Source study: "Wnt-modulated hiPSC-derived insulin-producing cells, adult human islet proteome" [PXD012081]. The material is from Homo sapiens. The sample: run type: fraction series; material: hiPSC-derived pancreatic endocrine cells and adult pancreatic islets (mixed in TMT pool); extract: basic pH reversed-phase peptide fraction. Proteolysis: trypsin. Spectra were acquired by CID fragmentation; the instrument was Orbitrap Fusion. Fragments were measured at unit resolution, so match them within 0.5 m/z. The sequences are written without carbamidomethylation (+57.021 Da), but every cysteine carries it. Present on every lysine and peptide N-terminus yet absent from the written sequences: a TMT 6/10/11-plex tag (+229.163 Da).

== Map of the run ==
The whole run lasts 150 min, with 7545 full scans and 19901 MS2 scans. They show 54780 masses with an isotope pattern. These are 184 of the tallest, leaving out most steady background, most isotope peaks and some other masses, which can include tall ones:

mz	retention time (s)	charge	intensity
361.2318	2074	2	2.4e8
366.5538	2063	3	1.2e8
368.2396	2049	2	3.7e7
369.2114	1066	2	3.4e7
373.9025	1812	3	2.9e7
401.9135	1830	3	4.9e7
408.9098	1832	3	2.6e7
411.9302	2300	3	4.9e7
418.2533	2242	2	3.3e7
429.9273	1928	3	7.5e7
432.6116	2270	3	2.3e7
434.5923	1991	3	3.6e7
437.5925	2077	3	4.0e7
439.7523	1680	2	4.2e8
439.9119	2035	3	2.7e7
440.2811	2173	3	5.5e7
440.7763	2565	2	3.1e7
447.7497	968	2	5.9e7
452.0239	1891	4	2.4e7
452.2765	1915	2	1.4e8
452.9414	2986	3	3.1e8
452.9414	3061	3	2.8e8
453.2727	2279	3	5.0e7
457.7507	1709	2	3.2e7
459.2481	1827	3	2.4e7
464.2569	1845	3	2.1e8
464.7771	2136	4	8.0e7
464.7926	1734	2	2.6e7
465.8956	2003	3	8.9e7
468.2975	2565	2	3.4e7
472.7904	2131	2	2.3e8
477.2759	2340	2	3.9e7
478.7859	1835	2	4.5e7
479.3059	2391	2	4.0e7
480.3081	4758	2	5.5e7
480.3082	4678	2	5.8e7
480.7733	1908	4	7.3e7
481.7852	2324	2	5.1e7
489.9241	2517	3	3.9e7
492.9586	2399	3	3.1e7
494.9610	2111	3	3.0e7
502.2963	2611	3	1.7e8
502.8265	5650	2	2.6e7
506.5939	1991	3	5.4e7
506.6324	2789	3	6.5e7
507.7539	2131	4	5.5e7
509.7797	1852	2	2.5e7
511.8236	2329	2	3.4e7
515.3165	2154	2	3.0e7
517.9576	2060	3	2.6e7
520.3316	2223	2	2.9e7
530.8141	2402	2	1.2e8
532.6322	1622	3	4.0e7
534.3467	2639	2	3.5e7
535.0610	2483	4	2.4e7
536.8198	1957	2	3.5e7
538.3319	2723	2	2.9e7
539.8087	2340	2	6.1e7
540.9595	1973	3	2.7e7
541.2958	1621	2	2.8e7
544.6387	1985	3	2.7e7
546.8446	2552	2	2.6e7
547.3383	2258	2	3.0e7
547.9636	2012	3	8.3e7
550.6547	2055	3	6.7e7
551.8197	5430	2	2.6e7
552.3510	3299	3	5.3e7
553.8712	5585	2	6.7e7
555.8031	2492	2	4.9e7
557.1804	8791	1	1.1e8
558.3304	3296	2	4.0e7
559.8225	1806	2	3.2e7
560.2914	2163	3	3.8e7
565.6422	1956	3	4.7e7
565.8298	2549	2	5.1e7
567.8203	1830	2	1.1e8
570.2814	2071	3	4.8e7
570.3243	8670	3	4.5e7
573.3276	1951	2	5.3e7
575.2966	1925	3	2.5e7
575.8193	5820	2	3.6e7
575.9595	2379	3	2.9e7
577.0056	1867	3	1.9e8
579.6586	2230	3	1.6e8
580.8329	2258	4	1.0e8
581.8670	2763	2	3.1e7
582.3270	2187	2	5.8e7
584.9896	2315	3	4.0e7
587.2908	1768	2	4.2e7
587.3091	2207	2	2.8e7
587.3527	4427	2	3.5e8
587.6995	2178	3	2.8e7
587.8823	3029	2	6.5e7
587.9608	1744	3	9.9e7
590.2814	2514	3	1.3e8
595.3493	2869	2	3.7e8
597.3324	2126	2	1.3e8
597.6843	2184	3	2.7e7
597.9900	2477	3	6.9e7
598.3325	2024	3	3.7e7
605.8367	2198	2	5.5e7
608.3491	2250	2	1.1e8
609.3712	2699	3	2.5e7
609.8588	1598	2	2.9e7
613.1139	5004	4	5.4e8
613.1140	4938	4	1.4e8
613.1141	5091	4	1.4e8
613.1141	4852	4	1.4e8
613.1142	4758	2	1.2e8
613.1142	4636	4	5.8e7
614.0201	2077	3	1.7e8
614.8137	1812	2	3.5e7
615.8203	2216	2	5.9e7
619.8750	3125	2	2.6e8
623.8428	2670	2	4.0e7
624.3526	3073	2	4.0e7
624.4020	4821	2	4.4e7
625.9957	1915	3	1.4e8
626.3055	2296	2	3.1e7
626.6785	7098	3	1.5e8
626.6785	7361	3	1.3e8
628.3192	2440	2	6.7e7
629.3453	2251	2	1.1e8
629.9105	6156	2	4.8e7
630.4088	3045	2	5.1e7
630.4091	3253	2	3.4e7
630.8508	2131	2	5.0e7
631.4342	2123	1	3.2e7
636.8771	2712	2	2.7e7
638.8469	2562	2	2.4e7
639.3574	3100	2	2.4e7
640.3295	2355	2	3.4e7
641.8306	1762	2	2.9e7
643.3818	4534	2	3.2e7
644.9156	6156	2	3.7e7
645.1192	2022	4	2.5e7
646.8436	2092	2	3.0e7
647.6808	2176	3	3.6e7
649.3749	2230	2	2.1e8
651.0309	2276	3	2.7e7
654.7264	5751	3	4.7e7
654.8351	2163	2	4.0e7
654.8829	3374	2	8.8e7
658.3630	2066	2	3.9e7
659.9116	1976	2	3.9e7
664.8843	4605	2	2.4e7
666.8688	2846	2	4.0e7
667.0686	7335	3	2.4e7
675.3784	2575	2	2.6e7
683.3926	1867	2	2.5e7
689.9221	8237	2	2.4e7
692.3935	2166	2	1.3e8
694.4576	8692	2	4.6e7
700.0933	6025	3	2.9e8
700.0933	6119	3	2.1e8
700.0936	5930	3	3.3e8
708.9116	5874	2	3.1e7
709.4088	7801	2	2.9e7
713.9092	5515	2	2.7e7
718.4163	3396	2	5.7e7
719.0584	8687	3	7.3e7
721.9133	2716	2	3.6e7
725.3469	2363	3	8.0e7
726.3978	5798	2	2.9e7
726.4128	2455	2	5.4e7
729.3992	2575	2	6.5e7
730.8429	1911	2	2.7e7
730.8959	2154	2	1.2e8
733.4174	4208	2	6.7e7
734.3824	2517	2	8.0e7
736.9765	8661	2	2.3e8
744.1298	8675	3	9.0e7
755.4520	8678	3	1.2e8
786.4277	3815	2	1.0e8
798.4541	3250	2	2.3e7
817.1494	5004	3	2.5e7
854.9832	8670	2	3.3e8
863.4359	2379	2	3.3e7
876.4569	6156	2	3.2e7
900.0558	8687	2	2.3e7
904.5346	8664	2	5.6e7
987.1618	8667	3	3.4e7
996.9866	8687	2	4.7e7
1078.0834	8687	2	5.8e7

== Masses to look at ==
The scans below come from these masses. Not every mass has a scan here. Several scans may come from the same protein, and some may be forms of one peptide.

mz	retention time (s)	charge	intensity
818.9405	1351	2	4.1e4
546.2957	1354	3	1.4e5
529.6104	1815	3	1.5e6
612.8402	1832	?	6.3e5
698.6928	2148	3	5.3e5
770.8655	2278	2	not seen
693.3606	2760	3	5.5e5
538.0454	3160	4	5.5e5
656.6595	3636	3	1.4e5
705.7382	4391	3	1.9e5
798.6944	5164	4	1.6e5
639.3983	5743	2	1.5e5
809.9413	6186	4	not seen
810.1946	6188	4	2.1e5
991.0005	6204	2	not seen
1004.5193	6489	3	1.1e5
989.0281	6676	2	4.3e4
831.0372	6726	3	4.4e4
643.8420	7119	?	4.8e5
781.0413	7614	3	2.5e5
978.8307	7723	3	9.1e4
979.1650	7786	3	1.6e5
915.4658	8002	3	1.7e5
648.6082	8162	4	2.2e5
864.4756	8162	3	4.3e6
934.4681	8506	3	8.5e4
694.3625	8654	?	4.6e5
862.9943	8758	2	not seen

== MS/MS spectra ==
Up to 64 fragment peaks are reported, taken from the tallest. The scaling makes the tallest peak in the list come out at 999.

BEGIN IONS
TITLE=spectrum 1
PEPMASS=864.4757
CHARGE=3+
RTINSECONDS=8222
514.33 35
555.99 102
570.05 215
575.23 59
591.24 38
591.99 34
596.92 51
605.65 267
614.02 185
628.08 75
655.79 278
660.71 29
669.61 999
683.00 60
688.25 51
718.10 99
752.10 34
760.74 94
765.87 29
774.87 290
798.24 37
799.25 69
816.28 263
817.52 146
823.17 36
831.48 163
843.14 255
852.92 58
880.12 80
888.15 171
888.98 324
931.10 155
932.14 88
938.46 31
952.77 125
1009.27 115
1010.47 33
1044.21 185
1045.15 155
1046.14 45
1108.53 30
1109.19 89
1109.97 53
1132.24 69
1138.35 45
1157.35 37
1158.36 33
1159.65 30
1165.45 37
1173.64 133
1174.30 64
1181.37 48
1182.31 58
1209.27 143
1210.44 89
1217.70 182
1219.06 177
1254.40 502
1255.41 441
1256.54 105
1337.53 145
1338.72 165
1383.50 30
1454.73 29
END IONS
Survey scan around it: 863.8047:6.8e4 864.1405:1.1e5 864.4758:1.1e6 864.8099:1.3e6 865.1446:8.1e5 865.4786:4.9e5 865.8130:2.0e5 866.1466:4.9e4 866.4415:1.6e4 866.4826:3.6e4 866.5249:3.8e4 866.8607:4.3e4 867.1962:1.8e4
Peak assignments:
669.61	b11^2
1254.40	y11
1255.41	y11 isotope
888.98	b15^2
774.87	b13^2
816.28	y7
570.05	b9^2 or y10-H2O^2
1044.21	y9
1045.15	y9 isotope
931.10	y8
1337.53	b11
1209.27	b21^2 or b10
1173.64	b20^2
952.77	b16^2
1009.27	b17^2
718.10	b12^2 or y13-H2O^2
1109.19	b19^2
932.14	y8 isotope
688.25	y6
1138.35	b9
798.24	y7-H2O
1157.35	y10
823.17	b6-NH3
1158.36	y10 isotope
Rank 1: VGRPSNIGQAQPIIDQLAEEAR, probability 99%
Protein: Poly(U)-binding-splicing factor PUF60 (PUF60, Q9UHX1)

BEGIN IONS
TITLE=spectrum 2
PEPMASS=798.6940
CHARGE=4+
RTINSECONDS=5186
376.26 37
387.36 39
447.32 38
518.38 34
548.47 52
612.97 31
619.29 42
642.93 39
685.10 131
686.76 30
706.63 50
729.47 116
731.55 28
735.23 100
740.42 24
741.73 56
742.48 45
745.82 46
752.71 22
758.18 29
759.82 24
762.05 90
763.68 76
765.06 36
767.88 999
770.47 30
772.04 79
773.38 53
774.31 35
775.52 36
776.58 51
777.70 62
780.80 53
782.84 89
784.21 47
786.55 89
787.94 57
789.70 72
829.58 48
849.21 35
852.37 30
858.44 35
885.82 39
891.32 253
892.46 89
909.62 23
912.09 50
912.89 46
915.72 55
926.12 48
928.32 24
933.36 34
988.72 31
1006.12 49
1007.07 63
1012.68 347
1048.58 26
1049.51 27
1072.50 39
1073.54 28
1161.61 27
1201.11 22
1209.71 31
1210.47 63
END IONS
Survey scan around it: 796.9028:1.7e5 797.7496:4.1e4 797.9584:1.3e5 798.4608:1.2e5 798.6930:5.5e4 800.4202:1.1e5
Peak assignments:
767.88	b14^3
891.32	y7
685.10	b8^2
729.47	b13^3
762.05	b14-H2O^3 or b14-NH3^3
892.46	y7 isotope
773.38	b2
619.29	y4
447.32	y2
376.26	y1
518.38	y3
1161.61	y18^2
Rank 1: WKPPQGTDSIKMEN(+0.98)GQSTAAK, probability 70%; alternatively WKPPQGTDSIKMENGQ(+0.98)STAAK, probability 5%; alternatively WKPPQ(+0.98)GTDSIKMENGQSTAAK, probability 5%
Protein: Poly(U)-binding-splicing factor PUF60 (PUF60, Q9UHX1)

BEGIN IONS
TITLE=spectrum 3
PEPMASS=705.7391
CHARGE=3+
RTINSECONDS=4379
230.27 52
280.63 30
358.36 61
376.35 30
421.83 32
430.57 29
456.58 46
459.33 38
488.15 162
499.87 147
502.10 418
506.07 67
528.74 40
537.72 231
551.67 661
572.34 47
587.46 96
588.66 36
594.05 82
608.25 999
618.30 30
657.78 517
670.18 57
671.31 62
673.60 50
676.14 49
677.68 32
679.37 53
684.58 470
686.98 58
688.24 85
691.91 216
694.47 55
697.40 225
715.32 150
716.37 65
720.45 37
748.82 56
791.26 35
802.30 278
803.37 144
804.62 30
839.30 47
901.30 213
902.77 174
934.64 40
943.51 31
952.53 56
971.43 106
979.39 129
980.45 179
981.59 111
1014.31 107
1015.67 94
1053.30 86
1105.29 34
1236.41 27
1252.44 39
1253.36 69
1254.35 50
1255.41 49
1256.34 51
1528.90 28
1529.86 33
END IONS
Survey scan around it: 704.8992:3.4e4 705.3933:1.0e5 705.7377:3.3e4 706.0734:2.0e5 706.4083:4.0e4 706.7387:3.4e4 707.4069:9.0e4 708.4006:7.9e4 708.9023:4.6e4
Peak assignments:
608.25	b7^2
551.67	b6^2
657.78	b8^2
684.58	b2
502.10	b5^2
802.30	y7
697.40	y6-H2O
691.91	b9-H2O^2
901.30	y8
715.32	y6
803.37	y7 isotope
1014.31	y9
971.43	b14^2
587.46	b1
358.36	y6^2
588.66	b1 isotope
1529.86	y14 isotope
421.83	b4^2
618.30	y5
1528.90	y14
Rank 1: KPASCVLVSPSNLER, probability 99%
Protein: Zinc finger protein 462 (ZNF462, Q96JM2)

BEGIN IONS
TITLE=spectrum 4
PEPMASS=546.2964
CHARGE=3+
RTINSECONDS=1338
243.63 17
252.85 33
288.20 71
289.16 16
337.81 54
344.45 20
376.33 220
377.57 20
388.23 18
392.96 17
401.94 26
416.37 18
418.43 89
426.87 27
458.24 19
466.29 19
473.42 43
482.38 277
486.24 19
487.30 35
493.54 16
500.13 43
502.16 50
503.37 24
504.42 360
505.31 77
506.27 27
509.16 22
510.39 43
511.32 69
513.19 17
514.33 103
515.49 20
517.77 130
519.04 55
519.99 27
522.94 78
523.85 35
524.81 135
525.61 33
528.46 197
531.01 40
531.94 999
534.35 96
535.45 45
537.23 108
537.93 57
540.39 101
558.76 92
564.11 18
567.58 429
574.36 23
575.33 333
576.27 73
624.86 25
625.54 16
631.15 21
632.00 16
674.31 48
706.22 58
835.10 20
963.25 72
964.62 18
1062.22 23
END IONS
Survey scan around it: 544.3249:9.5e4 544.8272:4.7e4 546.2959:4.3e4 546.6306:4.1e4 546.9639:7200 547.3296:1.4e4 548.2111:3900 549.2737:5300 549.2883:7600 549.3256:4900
Peak assignments:
531.94	b7^2
567.58	b8^2
504.42	y2
575.33	y3
482.38	b6^2
376.33	y1
540.39	parent-H2O^3
558.76	b8-H2O^2 or b8-NH3^2
418.43	b5^2
505.31	y2 isotope
576.27	y3 isotope
288.20	y3^2
706.22	b4
337.81	y4^2
674.31	y4
487.30	y2-NH3
401.94	y5^2
Rank 1: NM(+15.99)SQEQVAQK, probability 99%
Protein: Nondiscriminating glutamyl-tRNA synthetase EARS2, mitochondrial (EARS2, Q5JPH6)

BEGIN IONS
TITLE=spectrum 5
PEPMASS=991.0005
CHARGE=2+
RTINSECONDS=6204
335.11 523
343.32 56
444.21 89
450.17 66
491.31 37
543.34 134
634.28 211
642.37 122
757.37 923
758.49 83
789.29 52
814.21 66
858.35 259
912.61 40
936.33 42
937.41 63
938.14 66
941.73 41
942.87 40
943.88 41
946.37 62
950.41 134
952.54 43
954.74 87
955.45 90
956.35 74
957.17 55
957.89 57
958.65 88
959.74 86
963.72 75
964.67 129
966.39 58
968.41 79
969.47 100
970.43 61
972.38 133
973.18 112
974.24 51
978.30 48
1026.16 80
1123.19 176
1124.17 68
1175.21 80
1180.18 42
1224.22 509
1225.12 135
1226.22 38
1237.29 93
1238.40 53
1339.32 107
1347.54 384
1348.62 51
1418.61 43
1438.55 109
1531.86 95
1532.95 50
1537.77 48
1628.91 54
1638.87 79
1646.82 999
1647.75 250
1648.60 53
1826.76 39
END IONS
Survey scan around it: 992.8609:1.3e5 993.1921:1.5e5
Peak assignments:
1646.82	b14
757.37	b5
335.11	y2
1224.22	y11
1347.54	b11
858.35	b6
1647.75	b14 isotope
634.28	y5
1123.19	y10
1225.12	y11 isotope
543.34	b3
642.37	b4
1438.55	y13
1339.32	y12
969.47	y8
1531.86	b13
955.45	b7
444.21	b2
758.49	b5 isotope
1026.16	y9
1124.17	y10 isotope
450.17	y3
937.41	b7-H2O
970.43	y8 isotope
343.32	b1
1628.91	b14-H2O
789.29	y7-NH3
1348.62	b11 isotope
1532.95	b13 isotope
1537.77	y14
1418.61	b12
Rank 1: LTVVDTPGYGDAIN(+0.98)CR, probability 99%
Protein: Septin-2 (SEPTIN2, Q15019)

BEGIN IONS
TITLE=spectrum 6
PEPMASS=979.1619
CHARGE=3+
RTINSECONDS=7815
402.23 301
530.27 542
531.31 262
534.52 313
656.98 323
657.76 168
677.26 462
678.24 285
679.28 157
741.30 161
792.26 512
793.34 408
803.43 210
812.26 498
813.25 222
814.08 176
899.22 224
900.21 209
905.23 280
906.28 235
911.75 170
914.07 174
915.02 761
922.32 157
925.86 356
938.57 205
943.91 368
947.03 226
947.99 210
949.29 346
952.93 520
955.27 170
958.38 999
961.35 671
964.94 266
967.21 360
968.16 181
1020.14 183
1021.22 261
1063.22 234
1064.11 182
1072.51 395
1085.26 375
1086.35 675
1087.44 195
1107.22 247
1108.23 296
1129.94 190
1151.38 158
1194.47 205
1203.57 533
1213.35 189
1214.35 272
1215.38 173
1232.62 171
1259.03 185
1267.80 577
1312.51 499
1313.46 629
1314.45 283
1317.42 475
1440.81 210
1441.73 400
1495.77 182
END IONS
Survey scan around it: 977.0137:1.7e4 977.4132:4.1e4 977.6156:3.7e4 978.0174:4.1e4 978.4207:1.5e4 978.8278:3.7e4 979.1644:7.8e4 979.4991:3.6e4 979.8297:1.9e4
Peak assignments:
958.38	b19^2
915.02	b18^2
1267.80	b25^2
530.27	y5
1203.57	b23^2
792.26	y7
1312.51	b13
812.26	b8 or y15^2
1317.42	b26^2
677.26	y6
1072.51	b21^2
925.86	y17^2
402.23	y3
905.23	y8
1107.22	y10
899.22	b9
1440.81	b14
803.43	y15-H2O^2
1194.47	b23-H2O^2
1129.94	b22^2
1020.14	y9
741.30	b7
Rank 1: IGVGGGAASSVQVQGDN(+0.98)TSDLDFGAVQR, probability 75%; alternatively IGVGGGAASSVQVQ(+0.98)GDNTSDLDFGAVQR, probability 10%
Protein: Phosphoribosylformylglycinamidine synthase (PFAS, O15067)

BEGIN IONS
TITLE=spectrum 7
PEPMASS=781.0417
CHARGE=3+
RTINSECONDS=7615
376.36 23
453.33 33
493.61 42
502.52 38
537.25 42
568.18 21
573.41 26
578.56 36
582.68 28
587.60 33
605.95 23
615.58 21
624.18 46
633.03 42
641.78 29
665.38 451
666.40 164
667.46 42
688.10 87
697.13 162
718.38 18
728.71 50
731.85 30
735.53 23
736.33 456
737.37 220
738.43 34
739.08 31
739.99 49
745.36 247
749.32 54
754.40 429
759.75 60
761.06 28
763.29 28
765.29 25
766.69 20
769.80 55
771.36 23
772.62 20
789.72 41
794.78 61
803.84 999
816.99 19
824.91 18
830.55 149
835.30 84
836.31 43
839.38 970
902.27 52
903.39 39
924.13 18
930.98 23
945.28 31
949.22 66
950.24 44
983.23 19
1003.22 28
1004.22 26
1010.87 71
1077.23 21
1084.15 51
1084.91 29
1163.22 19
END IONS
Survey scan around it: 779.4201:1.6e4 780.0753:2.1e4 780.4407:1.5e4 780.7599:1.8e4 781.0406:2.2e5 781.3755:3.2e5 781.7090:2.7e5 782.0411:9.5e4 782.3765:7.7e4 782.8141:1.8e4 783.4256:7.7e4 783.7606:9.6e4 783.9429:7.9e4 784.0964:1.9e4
Peak assignments:
803.84	b12^2
839.38	b13^2
736.33	y6
665.38	y5
737.37	y6 isotope
666.40	y5 isotope
697.13	b10^2
688.10	b10-H2O^2 or b10-NH3^2
835.30	y7
949.22	y8
902.27	b6
950.24	y8 isotope
836.31	y7 isotope
537.25	b3
771.36	b5
568.18	y4
Rank 1: HAVSFMTCTQNVAPDMFR, probability 99%
Protein: Peptidyl-glycine alpha-amidating monooxygenase (PAM, P19021)

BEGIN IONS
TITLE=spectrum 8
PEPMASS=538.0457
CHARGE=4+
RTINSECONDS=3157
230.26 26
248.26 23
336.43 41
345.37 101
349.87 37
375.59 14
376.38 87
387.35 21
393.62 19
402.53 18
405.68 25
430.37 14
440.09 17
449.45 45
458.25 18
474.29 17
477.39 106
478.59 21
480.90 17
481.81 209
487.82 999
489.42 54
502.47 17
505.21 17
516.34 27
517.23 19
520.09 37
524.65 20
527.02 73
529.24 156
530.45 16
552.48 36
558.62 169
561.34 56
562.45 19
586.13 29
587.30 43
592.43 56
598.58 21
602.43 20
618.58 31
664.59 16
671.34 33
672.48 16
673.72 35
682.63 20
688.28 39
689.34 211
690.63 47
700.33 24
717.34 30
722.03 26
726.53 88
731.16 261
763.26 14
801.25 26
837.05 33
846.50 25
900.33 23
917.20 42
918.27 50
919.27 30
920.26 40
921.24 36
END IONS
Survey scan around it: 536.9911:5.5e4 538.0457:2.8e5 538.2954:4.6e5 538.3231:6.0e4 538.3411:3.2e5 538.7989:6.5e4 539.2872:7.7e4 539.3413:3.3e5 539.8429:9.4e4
Peak assignments:
487.82	b10^3
731.16	b10^2
345.37	y3
801.25	y7
Rank 1: LMWLFGCPLLLDDVAR with an M+1 precursor, probability 70%
Protein: Phosphoribosylformylglycinamidine synthase (PFAS, O15067), if the peptide is right

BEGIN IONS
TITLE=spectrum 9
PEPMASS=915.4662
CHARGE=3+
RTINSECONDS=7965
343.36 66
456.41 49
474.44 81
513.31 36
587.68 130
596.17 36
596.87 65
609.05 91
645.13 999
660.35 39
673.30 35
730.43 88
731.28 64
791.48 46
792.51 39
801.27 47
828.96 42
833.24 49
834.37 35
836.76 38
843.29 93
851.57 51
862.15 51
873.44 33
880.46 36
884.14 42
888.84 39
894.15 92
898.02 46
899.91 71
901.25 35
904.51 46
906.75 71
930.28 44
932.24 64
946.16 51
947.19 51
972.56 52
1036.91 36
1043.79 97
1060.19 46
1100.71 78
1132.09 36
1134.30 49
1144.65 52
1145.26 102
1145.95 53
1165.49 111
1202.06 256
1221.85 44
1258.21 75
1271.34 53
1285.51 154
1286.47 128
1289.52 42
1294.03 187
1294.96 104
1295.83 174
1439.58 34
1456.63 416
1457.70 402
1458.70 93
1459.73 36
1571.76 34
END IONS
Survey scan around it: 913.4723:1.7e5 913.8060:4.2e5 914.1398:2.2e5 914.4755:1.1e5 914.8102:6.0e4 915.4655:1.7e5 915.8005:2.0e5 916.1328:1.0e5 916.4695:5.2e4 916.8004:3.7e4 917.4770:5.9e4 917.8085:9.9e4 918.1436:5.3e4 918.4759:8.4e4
Peak assignments:
1285.51	b21^2
587.68	y9^2
1165.49	y20^2 or b19^2
1043.79	y8-NH3
843.29	b14^2
474.44	y7^2
Rank 1: VSSQAEDTSSSFDNLFIDRLQR, probability 45%
Protein: DNA-directed RNA polymerase II subunit GRINL1A (POLR2M, P0CAP2), if the peptide is right

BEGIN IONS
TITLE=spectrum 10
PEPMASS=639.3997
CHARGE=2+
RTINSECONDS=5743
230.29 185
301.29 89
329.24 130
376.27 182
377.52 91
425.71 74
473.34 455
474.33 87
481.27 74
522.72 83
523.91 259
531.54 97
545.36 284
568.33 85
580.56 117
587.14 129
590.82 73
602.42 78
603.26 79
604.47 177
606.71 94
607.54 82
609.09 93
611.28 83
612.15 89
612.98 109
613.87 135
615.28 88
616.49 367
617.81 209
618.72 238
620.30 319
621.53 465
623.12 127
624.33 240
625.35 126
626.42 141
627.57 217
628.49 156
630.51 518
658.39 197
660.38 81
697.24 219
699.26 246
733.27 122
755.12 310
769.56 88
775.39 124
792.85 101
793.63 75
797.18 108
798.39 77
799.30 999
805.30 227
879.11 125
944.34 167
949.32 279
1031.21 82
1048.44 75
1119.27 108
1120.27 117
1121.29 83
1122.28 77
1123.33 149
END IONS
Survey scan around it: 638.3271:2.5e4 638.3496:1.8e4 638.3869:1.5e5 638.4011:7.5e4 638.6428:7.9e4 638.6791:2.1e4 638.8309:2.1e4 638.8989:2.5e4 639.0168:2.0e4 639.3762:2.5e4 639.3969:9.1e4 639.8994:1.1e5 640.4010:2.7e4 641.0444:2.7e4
Peak assignments:
630.51	parent-H2O^2
473.34	y2
620.30	y3
545.36	b3
805.30	b5
658.39	b4
376.27	y1
329.24	b1
301.29	a1
474.33	y2 isotope
603.26	y3-NH3
602.42	y3-H2O
Rank 1: VSEIFPK, probability 98%
Protein: Sal-like protein 4 (SALL4, Q9UJQ4)

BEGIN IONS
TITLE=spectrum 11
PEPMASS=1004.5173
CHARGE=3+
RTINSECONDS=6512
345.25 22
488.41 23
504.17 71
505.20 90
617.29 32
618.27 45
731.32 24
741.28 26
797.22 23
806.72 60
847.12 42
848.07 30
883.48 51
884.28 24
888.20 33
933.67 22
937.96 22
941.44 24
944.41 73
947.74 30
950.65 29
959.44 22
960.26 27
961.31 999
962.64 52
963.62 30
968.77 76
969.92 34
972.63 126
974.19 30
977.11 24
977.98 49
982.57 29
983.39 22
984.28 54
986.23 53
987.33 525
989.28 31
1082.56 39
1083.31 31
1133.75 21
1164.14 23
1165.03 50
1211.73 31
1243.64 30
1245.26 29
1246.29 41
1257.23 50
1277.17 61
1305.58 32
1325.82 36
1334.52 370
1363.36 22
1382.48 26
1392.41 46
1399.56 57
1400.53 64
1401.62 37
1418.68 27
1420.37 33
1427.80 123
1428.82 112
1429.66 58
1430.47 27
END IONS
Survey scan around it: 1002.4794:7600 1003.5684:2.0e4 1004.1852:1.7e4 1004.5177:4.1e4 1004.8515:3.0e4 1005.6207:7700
Peak assignments:
972.63	b8-NH3
1427.80	a12
1399.56	y12
1082.56	b18^2
947.74	y16^2
1418.68	b24^2
741.28	b6
1164.14	y20^2
345.25	b1
Rank 1: DGGPQGFTQQPLRPNLVETSCPNIR with an M+1 precursor, probability 70%; alternatively DGGPQGFTQQ(+0.98)PLRPNLVETSCPNIR, probability 5%; alternatively DGGPQGFTQ(+0.98)QPLRPNLVETSCPNIR, probability 5%
Protein: Dipeptidyl peptidase 8 (DPP8, Q6V1X1)

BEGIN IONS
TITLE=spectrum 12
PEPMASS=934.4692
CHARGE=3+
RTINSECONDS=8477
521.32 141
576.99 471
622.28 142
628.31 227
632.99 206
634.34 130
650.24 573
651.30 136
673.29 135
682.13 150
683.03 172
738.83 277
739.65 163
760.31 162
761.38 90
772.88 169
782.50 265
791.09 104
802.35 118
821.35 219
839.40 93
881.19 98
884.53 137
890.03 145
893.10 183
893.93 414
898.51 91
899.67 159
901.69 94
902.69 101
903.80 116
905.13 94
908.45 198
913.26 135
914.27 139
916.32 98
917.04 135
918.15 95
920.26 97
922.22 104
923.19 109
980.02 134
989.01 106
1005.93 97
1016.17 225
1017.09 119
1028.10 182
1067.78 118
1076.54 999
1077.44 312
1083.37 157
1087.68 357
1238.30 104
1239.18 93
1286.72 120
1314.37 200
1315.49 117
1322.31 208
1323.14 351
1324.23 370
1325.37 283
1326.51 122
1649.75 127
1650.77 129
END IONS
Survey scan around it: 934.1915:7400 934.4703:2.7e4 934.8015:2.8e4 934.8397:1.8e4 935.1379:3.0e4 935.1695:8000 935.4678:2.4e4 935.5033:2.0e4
Peak assignments:
1076.54	y16^2
650.24	b4
576.99	y7^2
893.93	y12^2
1016.17	b8
1314.37	b19^2
1028.10	y15^2
760.31	y4
521.32	b3
651.30	b4 isotope
634.34	y8^2 or y13^3
1650.77	b13 isotope
1649.75	b13
1017.09	b8 isotope
761.38	y4 isotope
Rank 1: SGFEPPGDIEFEDYTQPMKR, probability 99%
Protein: Formin-binding protein 1 (FNBP1, Q96RU3)

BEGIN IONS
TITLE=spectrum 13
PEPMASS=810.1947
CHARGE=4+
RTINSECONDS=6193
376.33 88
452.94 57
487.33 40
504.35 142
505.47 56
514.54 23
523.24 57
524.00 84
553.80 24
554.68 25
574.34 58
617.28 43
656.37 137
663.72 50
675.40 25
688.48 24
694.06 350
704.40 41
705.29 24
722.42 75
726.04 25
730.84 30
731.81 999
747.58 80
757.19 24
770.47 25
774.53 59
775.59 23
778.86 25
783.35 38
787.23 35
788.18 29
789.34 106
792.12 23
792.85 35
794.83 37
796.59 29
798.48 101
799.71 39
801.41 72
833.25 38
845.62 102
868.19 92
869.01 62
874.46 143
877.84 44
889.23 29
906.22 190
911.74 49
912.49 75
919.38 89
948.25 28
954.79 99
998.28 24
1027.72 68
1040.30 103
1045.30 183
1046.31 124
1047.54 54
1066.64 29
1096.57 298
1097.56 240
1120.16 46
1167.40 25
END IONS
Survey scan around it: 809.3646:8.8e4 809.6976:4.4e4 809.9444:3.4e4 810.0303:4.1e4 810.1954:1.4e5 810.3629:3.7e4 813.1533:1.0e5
Peak assignments:
731.81	b13^3
694.06	b12^3
1096.57	b13^2
1045.30	y7
874.46	b17^3
504.35	y2
656.37	b2-H2O or b11^3
1046.31	y7 isotope
789.34	b3
1040.30	b12^2
954.79	b19^3
376.33	y1
505.47	y2 isotope
617.28	y3
704.40	y4
705.29	y4 isotope
Rank 1: SKDDSDKENVCLLPDESIQK with an M+1 precursor, probability 98%
Protein: S phase cyclin A-associated protein in the endoplasmic reticulum (SCAPER, Q9BY12)

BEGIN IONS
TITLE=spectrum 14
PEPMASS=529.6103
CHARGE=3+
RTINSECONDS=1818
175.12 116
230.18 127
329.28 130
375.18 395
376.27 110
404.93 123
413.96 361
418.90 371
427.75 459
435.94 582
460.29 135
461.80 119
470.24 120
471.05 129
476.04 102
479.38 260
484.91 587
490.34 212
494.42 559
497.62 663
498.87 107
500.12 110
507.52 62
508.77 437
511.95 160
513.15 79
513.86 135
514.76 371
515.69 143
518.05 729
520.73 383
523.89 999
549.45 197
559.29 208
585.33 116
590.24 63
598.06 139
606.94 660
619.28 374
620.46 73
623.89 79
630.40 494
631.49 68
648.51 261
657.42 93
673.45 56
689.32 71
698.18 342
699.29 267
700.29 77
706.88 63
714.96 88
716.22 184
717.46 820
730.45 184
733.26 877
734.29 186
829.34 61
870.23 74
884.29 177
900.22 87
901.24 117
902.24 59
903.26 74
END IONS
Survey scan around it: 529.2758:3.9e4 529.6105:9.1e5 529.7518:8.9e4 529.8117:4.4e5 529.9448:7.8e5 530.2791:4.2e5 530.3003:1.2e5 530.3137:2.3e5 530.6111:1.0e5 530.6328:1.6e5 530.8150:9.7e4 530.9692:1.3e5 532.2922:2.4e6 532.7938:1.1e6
Peak assignments:
523.89	parent-H2O^3
733.26	y6
717.46	b5
606.94	b9^2
484.91	b7^2
435.94	y7^2
630.40	b4
427.75	b6^2
375.18	y3
619.28	y5
418.90	b6-H2O^2
514.76	y9^2
648.51	b10-H2O^2
479.38	y8^2
490.34	y4
559.29	b3
549.45	b8^2
734.29	y6 isotope
460.29	b2
329.28	b1
470.24	y8-H2O^2
175.12	y1
376.27	y3 isotope
657.42	b10^2
620.46	y5 isotope
689.32	a5
631.49	b4 isotope
706.88	b11^2
Rank 1: VMVASHNEDTVR, probability 99%
Protein: Proline dehydrogenase 1, mitochondrial (PRODH, O43272)

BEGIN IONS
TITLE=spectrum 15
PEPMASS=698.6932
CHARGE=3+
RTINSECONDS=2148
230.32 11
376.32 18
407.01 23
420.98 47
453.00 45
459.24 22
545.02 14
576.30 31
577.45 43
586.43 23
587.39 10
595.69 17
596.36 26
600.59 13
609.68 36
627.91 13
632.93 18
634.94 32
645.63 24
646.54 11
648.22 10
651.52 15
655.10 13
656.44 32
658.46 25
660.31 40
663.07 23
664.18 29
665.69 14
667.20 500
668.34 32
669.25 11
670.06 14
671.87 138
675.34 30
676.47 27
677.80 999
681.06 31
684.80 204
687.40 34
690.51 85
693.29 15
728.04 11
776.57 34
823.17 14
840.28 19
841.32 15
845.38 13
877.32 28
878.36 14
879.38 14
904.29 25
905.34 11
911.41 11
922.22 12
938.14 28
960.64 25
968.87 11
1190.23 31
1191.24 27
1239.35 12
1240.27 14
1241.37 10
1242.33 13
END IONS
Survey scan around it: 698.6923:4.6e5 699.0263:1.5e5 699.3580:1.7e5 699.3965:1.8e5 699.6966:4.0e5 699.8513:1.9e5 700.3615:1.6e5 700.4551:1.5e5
Peak assignments:
453.00	b6^2
687.40	b4-H2O
576.30	y5
675.34	y6
877.32	y8
904.29	b6
960.64	b16^2
878.36	y8 isotope
905.34	b6 isotope
Rank 1: RM(+15.99)TAAQPSETTVGNMVR, probability 90%
Protein: Translation initiation factor eIF2B subunit beta (EIF2B2, P49770)

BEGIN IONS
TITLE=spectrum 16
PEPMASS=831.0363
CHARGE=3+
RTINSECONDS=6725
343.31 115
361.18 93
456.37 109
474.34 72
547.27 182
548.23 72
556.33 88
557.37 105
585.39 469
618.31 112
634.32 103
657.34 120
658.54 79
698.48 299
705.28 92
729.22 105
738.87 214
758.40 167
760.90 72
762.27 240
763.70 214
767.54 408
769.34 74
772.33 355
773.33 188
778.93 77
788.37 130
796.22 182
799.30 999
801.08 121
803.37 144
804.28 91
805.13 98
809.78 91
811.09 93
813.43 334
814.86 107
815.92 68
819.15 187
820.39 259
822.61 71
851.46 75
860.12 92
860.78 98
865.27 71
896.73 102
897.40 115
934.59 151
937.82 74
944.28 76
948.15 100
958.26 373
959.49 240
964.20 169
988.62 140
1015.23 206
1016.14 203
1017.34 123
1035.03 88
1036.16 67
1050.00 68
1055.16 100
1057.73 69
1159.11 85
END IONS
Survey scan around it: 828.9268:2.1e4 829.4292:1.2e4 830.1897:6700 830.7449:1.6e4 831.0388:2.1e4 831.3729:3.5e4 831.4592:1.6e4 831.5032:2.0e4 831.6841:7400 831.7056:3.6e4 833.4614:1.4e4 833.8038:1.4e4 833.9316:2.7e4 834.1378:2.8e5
Peak assignments:
767.54	y17^2
958.26	b6
772.33	b5 or b13^2
762.27	y8
738.87	y16^2
547.27	y5
801.08	b14^2
657.34	b4
618.31	y6
948.15	y10
860.78	y18^2
361.18	y3
705.28	y7
1159.11	b22^2
851.46	y18-H2O^2
548.23	y5 isotope
865.27	b15^2
Rank 1: ALGWDWGPDGGDSGEGSAGEGER, probability 99%
Protein: Long-chain fatty acid transport protein 3 (SLC27A3, Q5K4L6)

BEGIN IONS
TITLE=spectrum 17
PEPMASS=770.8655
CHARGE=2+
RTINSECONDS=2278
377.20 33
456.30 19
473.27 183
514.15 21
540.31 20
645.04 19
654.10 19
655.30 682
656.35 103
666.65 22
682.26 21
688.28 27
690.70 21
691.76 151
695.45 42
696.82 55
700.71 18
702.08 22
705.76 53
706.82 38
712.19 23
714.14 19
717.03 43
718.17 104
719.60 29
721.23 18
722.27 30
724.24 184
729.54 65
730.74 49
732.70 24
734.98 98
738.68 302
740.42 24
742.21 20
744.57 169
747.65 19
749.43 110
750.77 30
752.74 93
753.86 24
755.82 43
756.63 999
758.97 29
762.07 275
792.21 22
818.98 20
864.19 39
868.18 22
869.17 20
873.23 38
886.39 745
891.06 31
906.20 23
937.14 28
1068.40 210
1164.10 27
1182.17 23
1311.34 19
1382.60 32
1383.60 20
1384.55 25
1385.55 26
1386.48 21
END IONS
Peak assignments:
886.39	y8
655.30	b3
762.07	parent-H2O^2
1068.40	b7
724.24	a4
473.27	y4
656.35	b3 isotope
377.20	b1
540.31	b2
Rank 1: FYDPSNDNPSR, probability 99%
Protein: Zinc finger C3H1 domain-containing protein (ZFC3H1, O60293)

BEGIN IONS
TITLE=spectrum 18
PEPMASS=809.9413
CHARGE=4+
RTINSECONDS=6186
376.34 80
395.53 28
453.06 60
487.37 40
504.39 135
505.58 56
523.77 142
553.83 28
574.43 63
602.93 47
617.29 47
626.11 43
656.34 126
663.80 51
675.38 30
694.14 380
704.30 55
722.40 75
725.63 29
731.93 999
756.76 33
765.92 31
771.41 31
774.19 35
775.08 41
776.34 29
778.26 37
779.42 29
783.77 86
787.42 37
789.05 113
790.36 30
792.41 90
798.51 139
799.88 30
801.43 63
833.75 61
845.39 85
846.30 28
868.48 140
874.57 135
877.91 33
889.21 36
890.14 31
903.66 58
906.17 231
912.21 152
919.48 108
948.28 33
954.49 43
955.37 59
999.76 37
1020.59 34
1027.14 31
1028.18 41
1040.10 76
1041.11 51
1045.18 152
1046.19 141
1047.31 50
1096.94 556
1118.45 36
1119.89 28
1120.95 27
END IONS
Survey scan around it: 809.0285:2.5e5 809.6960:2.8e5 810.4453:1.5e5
Peak assignments:
1096.94	b13^2
694.14	b12^3
912.21	b18^3
523.77	y7^2
874.57	b17^3
504.39	y2
656.34	b11^3 or b2-H2O
845.39	b16^3
376.34	y1
1040.10	b12^2
903.66	b10^2
505.58	y2 isotope
765.92	y11^2
Rank 1: SKDDSDKENVCLLPDESIQK, probability 99%
Protein: S phase cyclin A-associated protein in the endoplasmic reticulum (SCAPER, Q9BY12)

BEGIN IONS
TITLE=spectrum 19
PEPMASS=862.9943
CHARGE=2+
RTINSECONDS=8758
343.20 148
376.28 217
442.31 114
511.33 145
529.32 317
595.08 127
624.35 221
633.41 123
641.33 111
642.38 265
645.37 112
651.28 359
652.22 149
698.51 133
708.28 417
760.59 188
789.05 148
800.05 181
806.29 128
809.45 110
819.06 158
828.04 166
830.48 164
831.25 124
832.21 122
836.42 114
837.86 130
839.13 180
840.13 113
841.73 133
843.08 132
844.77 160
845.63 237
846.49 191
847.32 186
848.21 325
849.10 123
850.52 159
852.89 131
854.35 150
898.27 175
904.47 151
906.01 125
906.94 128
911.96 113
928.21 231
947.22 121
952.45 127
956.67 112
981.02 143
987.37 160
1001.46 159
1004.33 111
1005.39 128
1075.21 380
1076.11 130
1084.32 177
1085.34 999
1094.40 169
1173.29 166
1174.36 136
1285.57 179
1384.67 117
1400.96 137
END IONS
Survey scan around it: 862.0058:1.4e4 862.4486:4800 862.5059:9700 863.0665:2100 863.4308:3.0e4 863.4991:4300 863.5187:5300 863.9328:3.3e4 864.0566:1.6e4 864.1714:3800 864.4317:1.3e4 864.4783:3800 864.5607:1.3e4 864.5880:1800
Peak assignments: none made
Rank 1: unassigned

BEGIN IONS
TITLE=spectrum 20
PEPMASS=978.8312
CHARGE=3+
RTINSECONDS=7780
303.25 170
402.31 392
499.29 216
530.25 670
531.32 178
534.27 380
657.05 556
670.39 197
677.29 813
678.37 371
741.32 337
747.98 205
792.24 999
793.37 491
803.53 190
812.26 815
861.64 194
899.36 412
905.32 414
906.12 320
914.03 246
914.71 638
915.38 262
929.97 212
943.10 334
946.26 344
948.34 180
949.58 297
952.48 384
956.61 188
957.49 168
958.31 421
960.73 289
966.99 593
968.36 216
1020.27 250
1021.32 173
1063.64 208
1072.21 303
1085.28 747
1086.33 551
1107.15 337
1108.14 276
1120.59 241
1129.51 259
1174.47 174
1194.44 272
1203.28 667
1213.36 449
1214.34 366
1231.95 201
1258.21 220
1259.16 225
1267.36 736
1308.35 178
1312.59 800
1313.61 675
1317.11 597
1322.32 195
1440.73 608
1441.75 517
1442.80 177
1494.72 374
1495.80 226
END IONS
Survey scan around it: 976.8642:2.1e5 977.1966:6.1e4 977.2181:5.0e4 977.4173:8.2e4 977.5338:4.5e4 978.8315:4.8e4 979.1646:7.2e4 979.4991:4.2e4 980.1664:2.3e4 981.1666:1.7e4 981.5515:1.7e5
Peak assignments:
792.24	y7
812.26	b8 or y15^2
677.29	y6
1312.59	b13
1085.28	b11
1267.36	b25^2
1313.61	b13 isotope
530.25	y5
1203.28	b23^2
914.71	b18^2
1440.73	b14
1317.11	b26^2
1086.33	b11 isotope
1441.75	b14 isotope
793.37	y7 isotope
1213.36	b12
958.31	b19^2
905.32	y8
899.36	b9
402.31	y3
1494.72	y14
678.37	y6 isotope
1214.34	b12 isotope
741.32	b7
1107.15	y10
1072.21	b21^2
1108.14	y10 isotope
1129.51	b22^2
1020.27	y9
1120.59	b22-H2O^2
1495.80	y14 isotope
1259.16	y26-H2O^2
1258.21	b25-H2O^2
499.29	b3
968.36	b10-H2O
747.98	y14^2
1231.95	b24^2
670.39	b6
1322.32	y12
861.64	y16^2
531.32	y5 isotope
1021.32	y9 isotope
303.25	y2
Rank 1: IGVGGGAASSVQVQGDNTSDLDFGAVQR, probability 99%
Protein: Phosphoribosylformylglycinamidine synthase (PFAS, O15067)

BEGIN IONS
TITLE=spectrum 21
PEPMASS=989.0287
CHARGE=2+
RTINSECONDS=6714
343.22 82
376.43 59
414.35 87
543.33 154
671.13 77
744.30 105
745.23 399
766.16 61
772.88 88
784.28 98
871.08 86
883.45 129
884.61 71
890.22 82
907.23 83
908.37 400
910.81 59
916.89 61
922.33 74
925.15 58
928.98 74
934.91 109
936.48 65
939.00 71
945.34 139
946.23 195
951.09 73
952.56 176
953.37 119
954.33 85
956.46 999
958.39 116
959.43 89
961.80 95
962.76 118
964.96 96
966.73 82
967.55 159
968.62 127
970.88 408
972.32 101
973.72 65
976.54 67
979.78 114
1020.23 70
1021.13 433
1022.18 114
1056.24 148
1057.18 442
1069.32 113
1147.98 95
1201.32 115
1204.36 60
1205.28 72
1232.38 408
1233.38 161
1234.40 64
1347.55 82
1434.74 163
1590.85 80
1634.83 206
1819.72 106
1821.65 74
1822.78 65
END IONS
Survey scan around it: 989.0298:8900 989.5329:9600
Peak assignments:
956.46	y8
1232.38	y10
908.37	b6
745.23	b5
1634.83	y14
1434.74	y12
1233.38	y10 isotope
543.33	b3
979.78	parent-H2O^2
1069.32	y9
414.35	b2
890.22	b6-H2O
343.22	b1
1347.55	y11 or b10
1590.85	b12
Rank 1: IAQ(+0.98)SDYIPTQQDVLR, probability 99%
Protein: Guanine nucleotide-binding protein G(i) subunit alpha-2 (GNAI2, P04899)

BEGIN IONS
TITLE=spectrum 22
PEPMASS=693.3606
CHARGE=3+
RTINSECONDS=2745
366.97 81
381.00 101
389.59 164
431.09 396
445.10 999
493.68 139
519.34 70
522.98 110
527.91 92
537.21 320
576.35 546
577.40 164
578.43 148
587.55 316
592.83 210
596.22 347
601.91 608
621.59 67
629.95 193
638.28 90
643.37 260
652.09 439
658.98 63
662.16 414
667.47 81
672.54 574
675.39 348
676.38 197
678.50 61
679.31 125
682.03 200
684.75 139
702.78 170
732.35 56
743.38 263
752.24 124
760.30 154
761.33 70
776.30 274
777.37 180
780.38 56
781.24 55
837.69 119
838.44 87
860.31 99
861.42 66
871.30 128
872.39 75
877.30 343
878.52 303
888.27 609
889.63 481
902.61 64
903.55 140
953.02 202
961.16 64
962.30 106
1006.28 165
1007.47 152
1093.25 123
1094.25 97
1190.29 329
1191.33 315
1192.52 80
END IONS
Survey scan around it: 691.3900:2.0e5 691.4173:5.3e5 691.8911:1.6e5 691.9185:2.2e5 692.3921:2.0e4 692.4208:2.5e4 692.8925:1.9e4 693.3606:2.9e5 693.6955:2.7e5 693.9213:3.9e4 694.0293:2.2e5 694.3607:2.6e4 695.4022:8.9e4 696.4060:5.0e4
Relative to scan 15, the neutral mass is about 16.00 Da lighter. Recurring here: that scan's y5, y6 and y8. Shifted by that mass, divided by the ion's charge: scan 15's b6 to 888.27, b6^2 to 445.10.
Peak assignments:
445.10	b6^2
888.27	b6
576.35	y5
652.09	b10^2
675.39	y6
596.22	y11^2
877.30	y8
1190.29	y11
537.21	b8^2
776.30	y7
676.38	y6 isotope
702.78	b11^2
1006.28	y9
577.40	y5 isotope
760.30	b5
871.30	b6-NH3
752.24	b12^2
1093.25	y10
837.69	b14^2 or y16-H2O^2
860.31	y8-NH3 or a6
1094.25	y10 isotope
527.91	b8-H2O^2
872.39	b6-NH3 isotope
761.33	b5 isotope
519.34	y4
780.38	b13^2
732.35	a5
Rank 1: RMTAAQPSETTVGNMVR, probability 99%
Protein: Translation initiation factor eIF2B subunit beta (EIF2B2, P49770)

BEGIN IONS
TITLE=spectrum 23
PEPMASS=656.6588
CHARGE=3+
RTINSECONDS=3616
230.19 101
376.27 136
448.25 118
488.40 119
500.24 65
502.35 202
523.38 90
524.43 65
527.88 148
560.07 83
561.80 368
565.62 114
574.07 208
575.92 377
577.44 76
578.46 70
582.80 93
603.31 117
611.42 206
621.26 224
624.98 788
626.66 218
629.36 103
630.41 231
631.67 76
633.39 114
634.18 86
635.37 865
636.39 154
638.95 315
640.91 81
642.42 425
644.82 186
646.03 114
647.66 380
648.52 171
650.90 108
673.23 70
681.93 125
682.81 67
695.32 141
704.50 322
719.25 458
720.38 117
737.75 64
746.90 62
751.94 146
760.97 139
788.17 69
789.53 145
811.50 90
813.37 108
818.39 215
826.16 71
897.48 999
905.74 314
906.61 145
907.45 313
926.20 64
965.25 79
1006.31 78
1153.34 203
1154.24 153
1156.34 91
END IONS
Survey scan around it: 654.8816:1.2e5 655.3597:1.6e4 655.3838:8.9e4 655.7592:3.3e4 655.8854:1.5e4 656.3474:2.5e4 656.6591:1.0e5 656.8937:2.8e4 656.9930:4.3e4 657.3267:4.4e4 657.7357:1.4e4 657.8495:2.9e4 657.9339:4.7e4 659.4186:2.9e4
Peak assignments:
897.48	b14^2
624.98	b8^2
719.25	y7
647.66	y12^2
575.92	b7^2
704.50	b10^2
818.39	y8
502.35	b6^2
644.82	b9-H2O^2
751.94	b11-H2O^2
695.32	b10-H2O^2
760.97	b11^2
448.25	y4
720.38	y7 isotope
650.90	parent-H2O^3
811.50	b12^2
965.25	y9
Rank 1: ERCPACFVGTITGDR, probability 99%
Protein: Phosphoribosylformylglycinamidine synthase (PFAS, O15067)

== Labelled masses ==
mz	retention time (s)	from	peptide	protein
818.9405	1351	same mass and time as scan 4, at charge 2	NM(+15.99)SQEQVAQK	EARS2
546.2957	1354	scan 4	NM(+15.99)SQEQVAQK	EARS2
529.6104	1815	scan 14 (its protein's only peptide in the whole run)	VMVASHNEDTVR	PRODH (rests on one peptide)
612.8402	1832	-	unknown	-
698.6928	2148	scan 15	RM(+15.99)TAAQPSETTVGNMVR	EIF2B2
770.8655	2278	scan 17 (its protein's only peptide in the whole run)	FYDPSNDNPSR	ZFC3H1 (rests on one peptide)
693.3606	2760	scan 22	RMTAAQPSETTVGNMVR	EIF2B2
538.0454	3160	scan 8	LMWLFGCPLLLDDVAR with an M+1 precursor (uncertain)	PFAS, if the peptide is right
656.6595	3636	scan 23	ERCPACFVGTITGDR	PFAS
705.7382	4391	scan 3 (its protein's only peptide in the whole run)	KPASCVLVSPSNLER	ZNF462 (rests on one peptide)
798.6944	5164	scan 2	WKPPQGTDSIKMEN(+0.98)GQSTAAK (site uncertain)	PUF60
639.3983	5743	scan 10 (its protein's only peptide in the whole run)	VSEIFPK	SALL4 (rests on one peptide)
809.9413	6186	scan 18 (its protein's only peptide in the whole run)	SKDDSDKENVCLLPDESIQK	SCAPER (rests on one peptide)
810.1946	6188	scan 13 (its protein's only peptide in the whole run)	SKDDSDKENVCLLPDESIQK with an M+1 precursor	SCAPER (rests on one peptide)
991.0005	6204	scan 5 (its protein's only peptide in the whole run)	LTVVDTPGYGDAIN(+0.98)CR	SEPTIN2 (rests on one peptide)
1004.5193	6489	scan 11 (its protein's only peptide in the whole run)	DGGPQGFTQQPLRPNLVETSCPNIR with an M+1 precursor (modification uncertain)	DPP8 (rests on one peptide)
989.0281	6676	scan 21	IAQ(+0.98)SDYIPTQQDVLR	GNAI2
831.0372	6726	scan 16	ALGWDWGPDGGDSGEGSAGEGER	SLC27A3
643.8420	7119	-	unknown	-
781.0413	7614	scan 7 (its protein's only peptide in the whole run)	HAVSFMTCTQNVAPDMFR	PAM (rests on one peptide)
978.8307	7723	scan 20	IGVGGGAASSVQVQGDNTSDLDFGAVQR	PFAS
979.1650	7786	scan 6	IGVGGGAASSVQVQGDN(+0.98)TSDLDFGAVQR (site uncertain)	PFAS
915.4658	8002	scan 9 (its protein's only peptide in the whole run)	VSSQAEDTSSSFDNLFIDRLQR (only a guess)	POLR2M, if the peptide is right (rests on one peptide)
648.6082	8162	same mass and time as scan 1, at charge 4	VGRPSNIGQAQPIIDQLAEEAR	PUF60
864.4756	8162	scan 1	VGRPSNIGQAQPIIDQLAEEAR	PUF60
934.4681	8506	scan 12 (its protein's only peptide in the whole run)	SGFEPPGDIEFEDYTQPMKR	FNBP1 (rests on one peptide)
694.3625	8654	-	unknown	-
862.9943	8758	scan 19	unknown	-

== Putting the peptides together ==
- Scans 1 and 2: 2 peptides of Poly(U)-binding-splicing factor PUF60 (PUF60, Q9UHX1). These scans cover residues 33-53 and 202-223 of its 559 residues.
- Scans 6, 20 and 23: 2 peptides of Phosphoribosylformylglycinamidine synthase (PFAS, O15067). These scans cover residues 459-486 and 582-596 of its 1338 residues. Scan 8 may belong here too.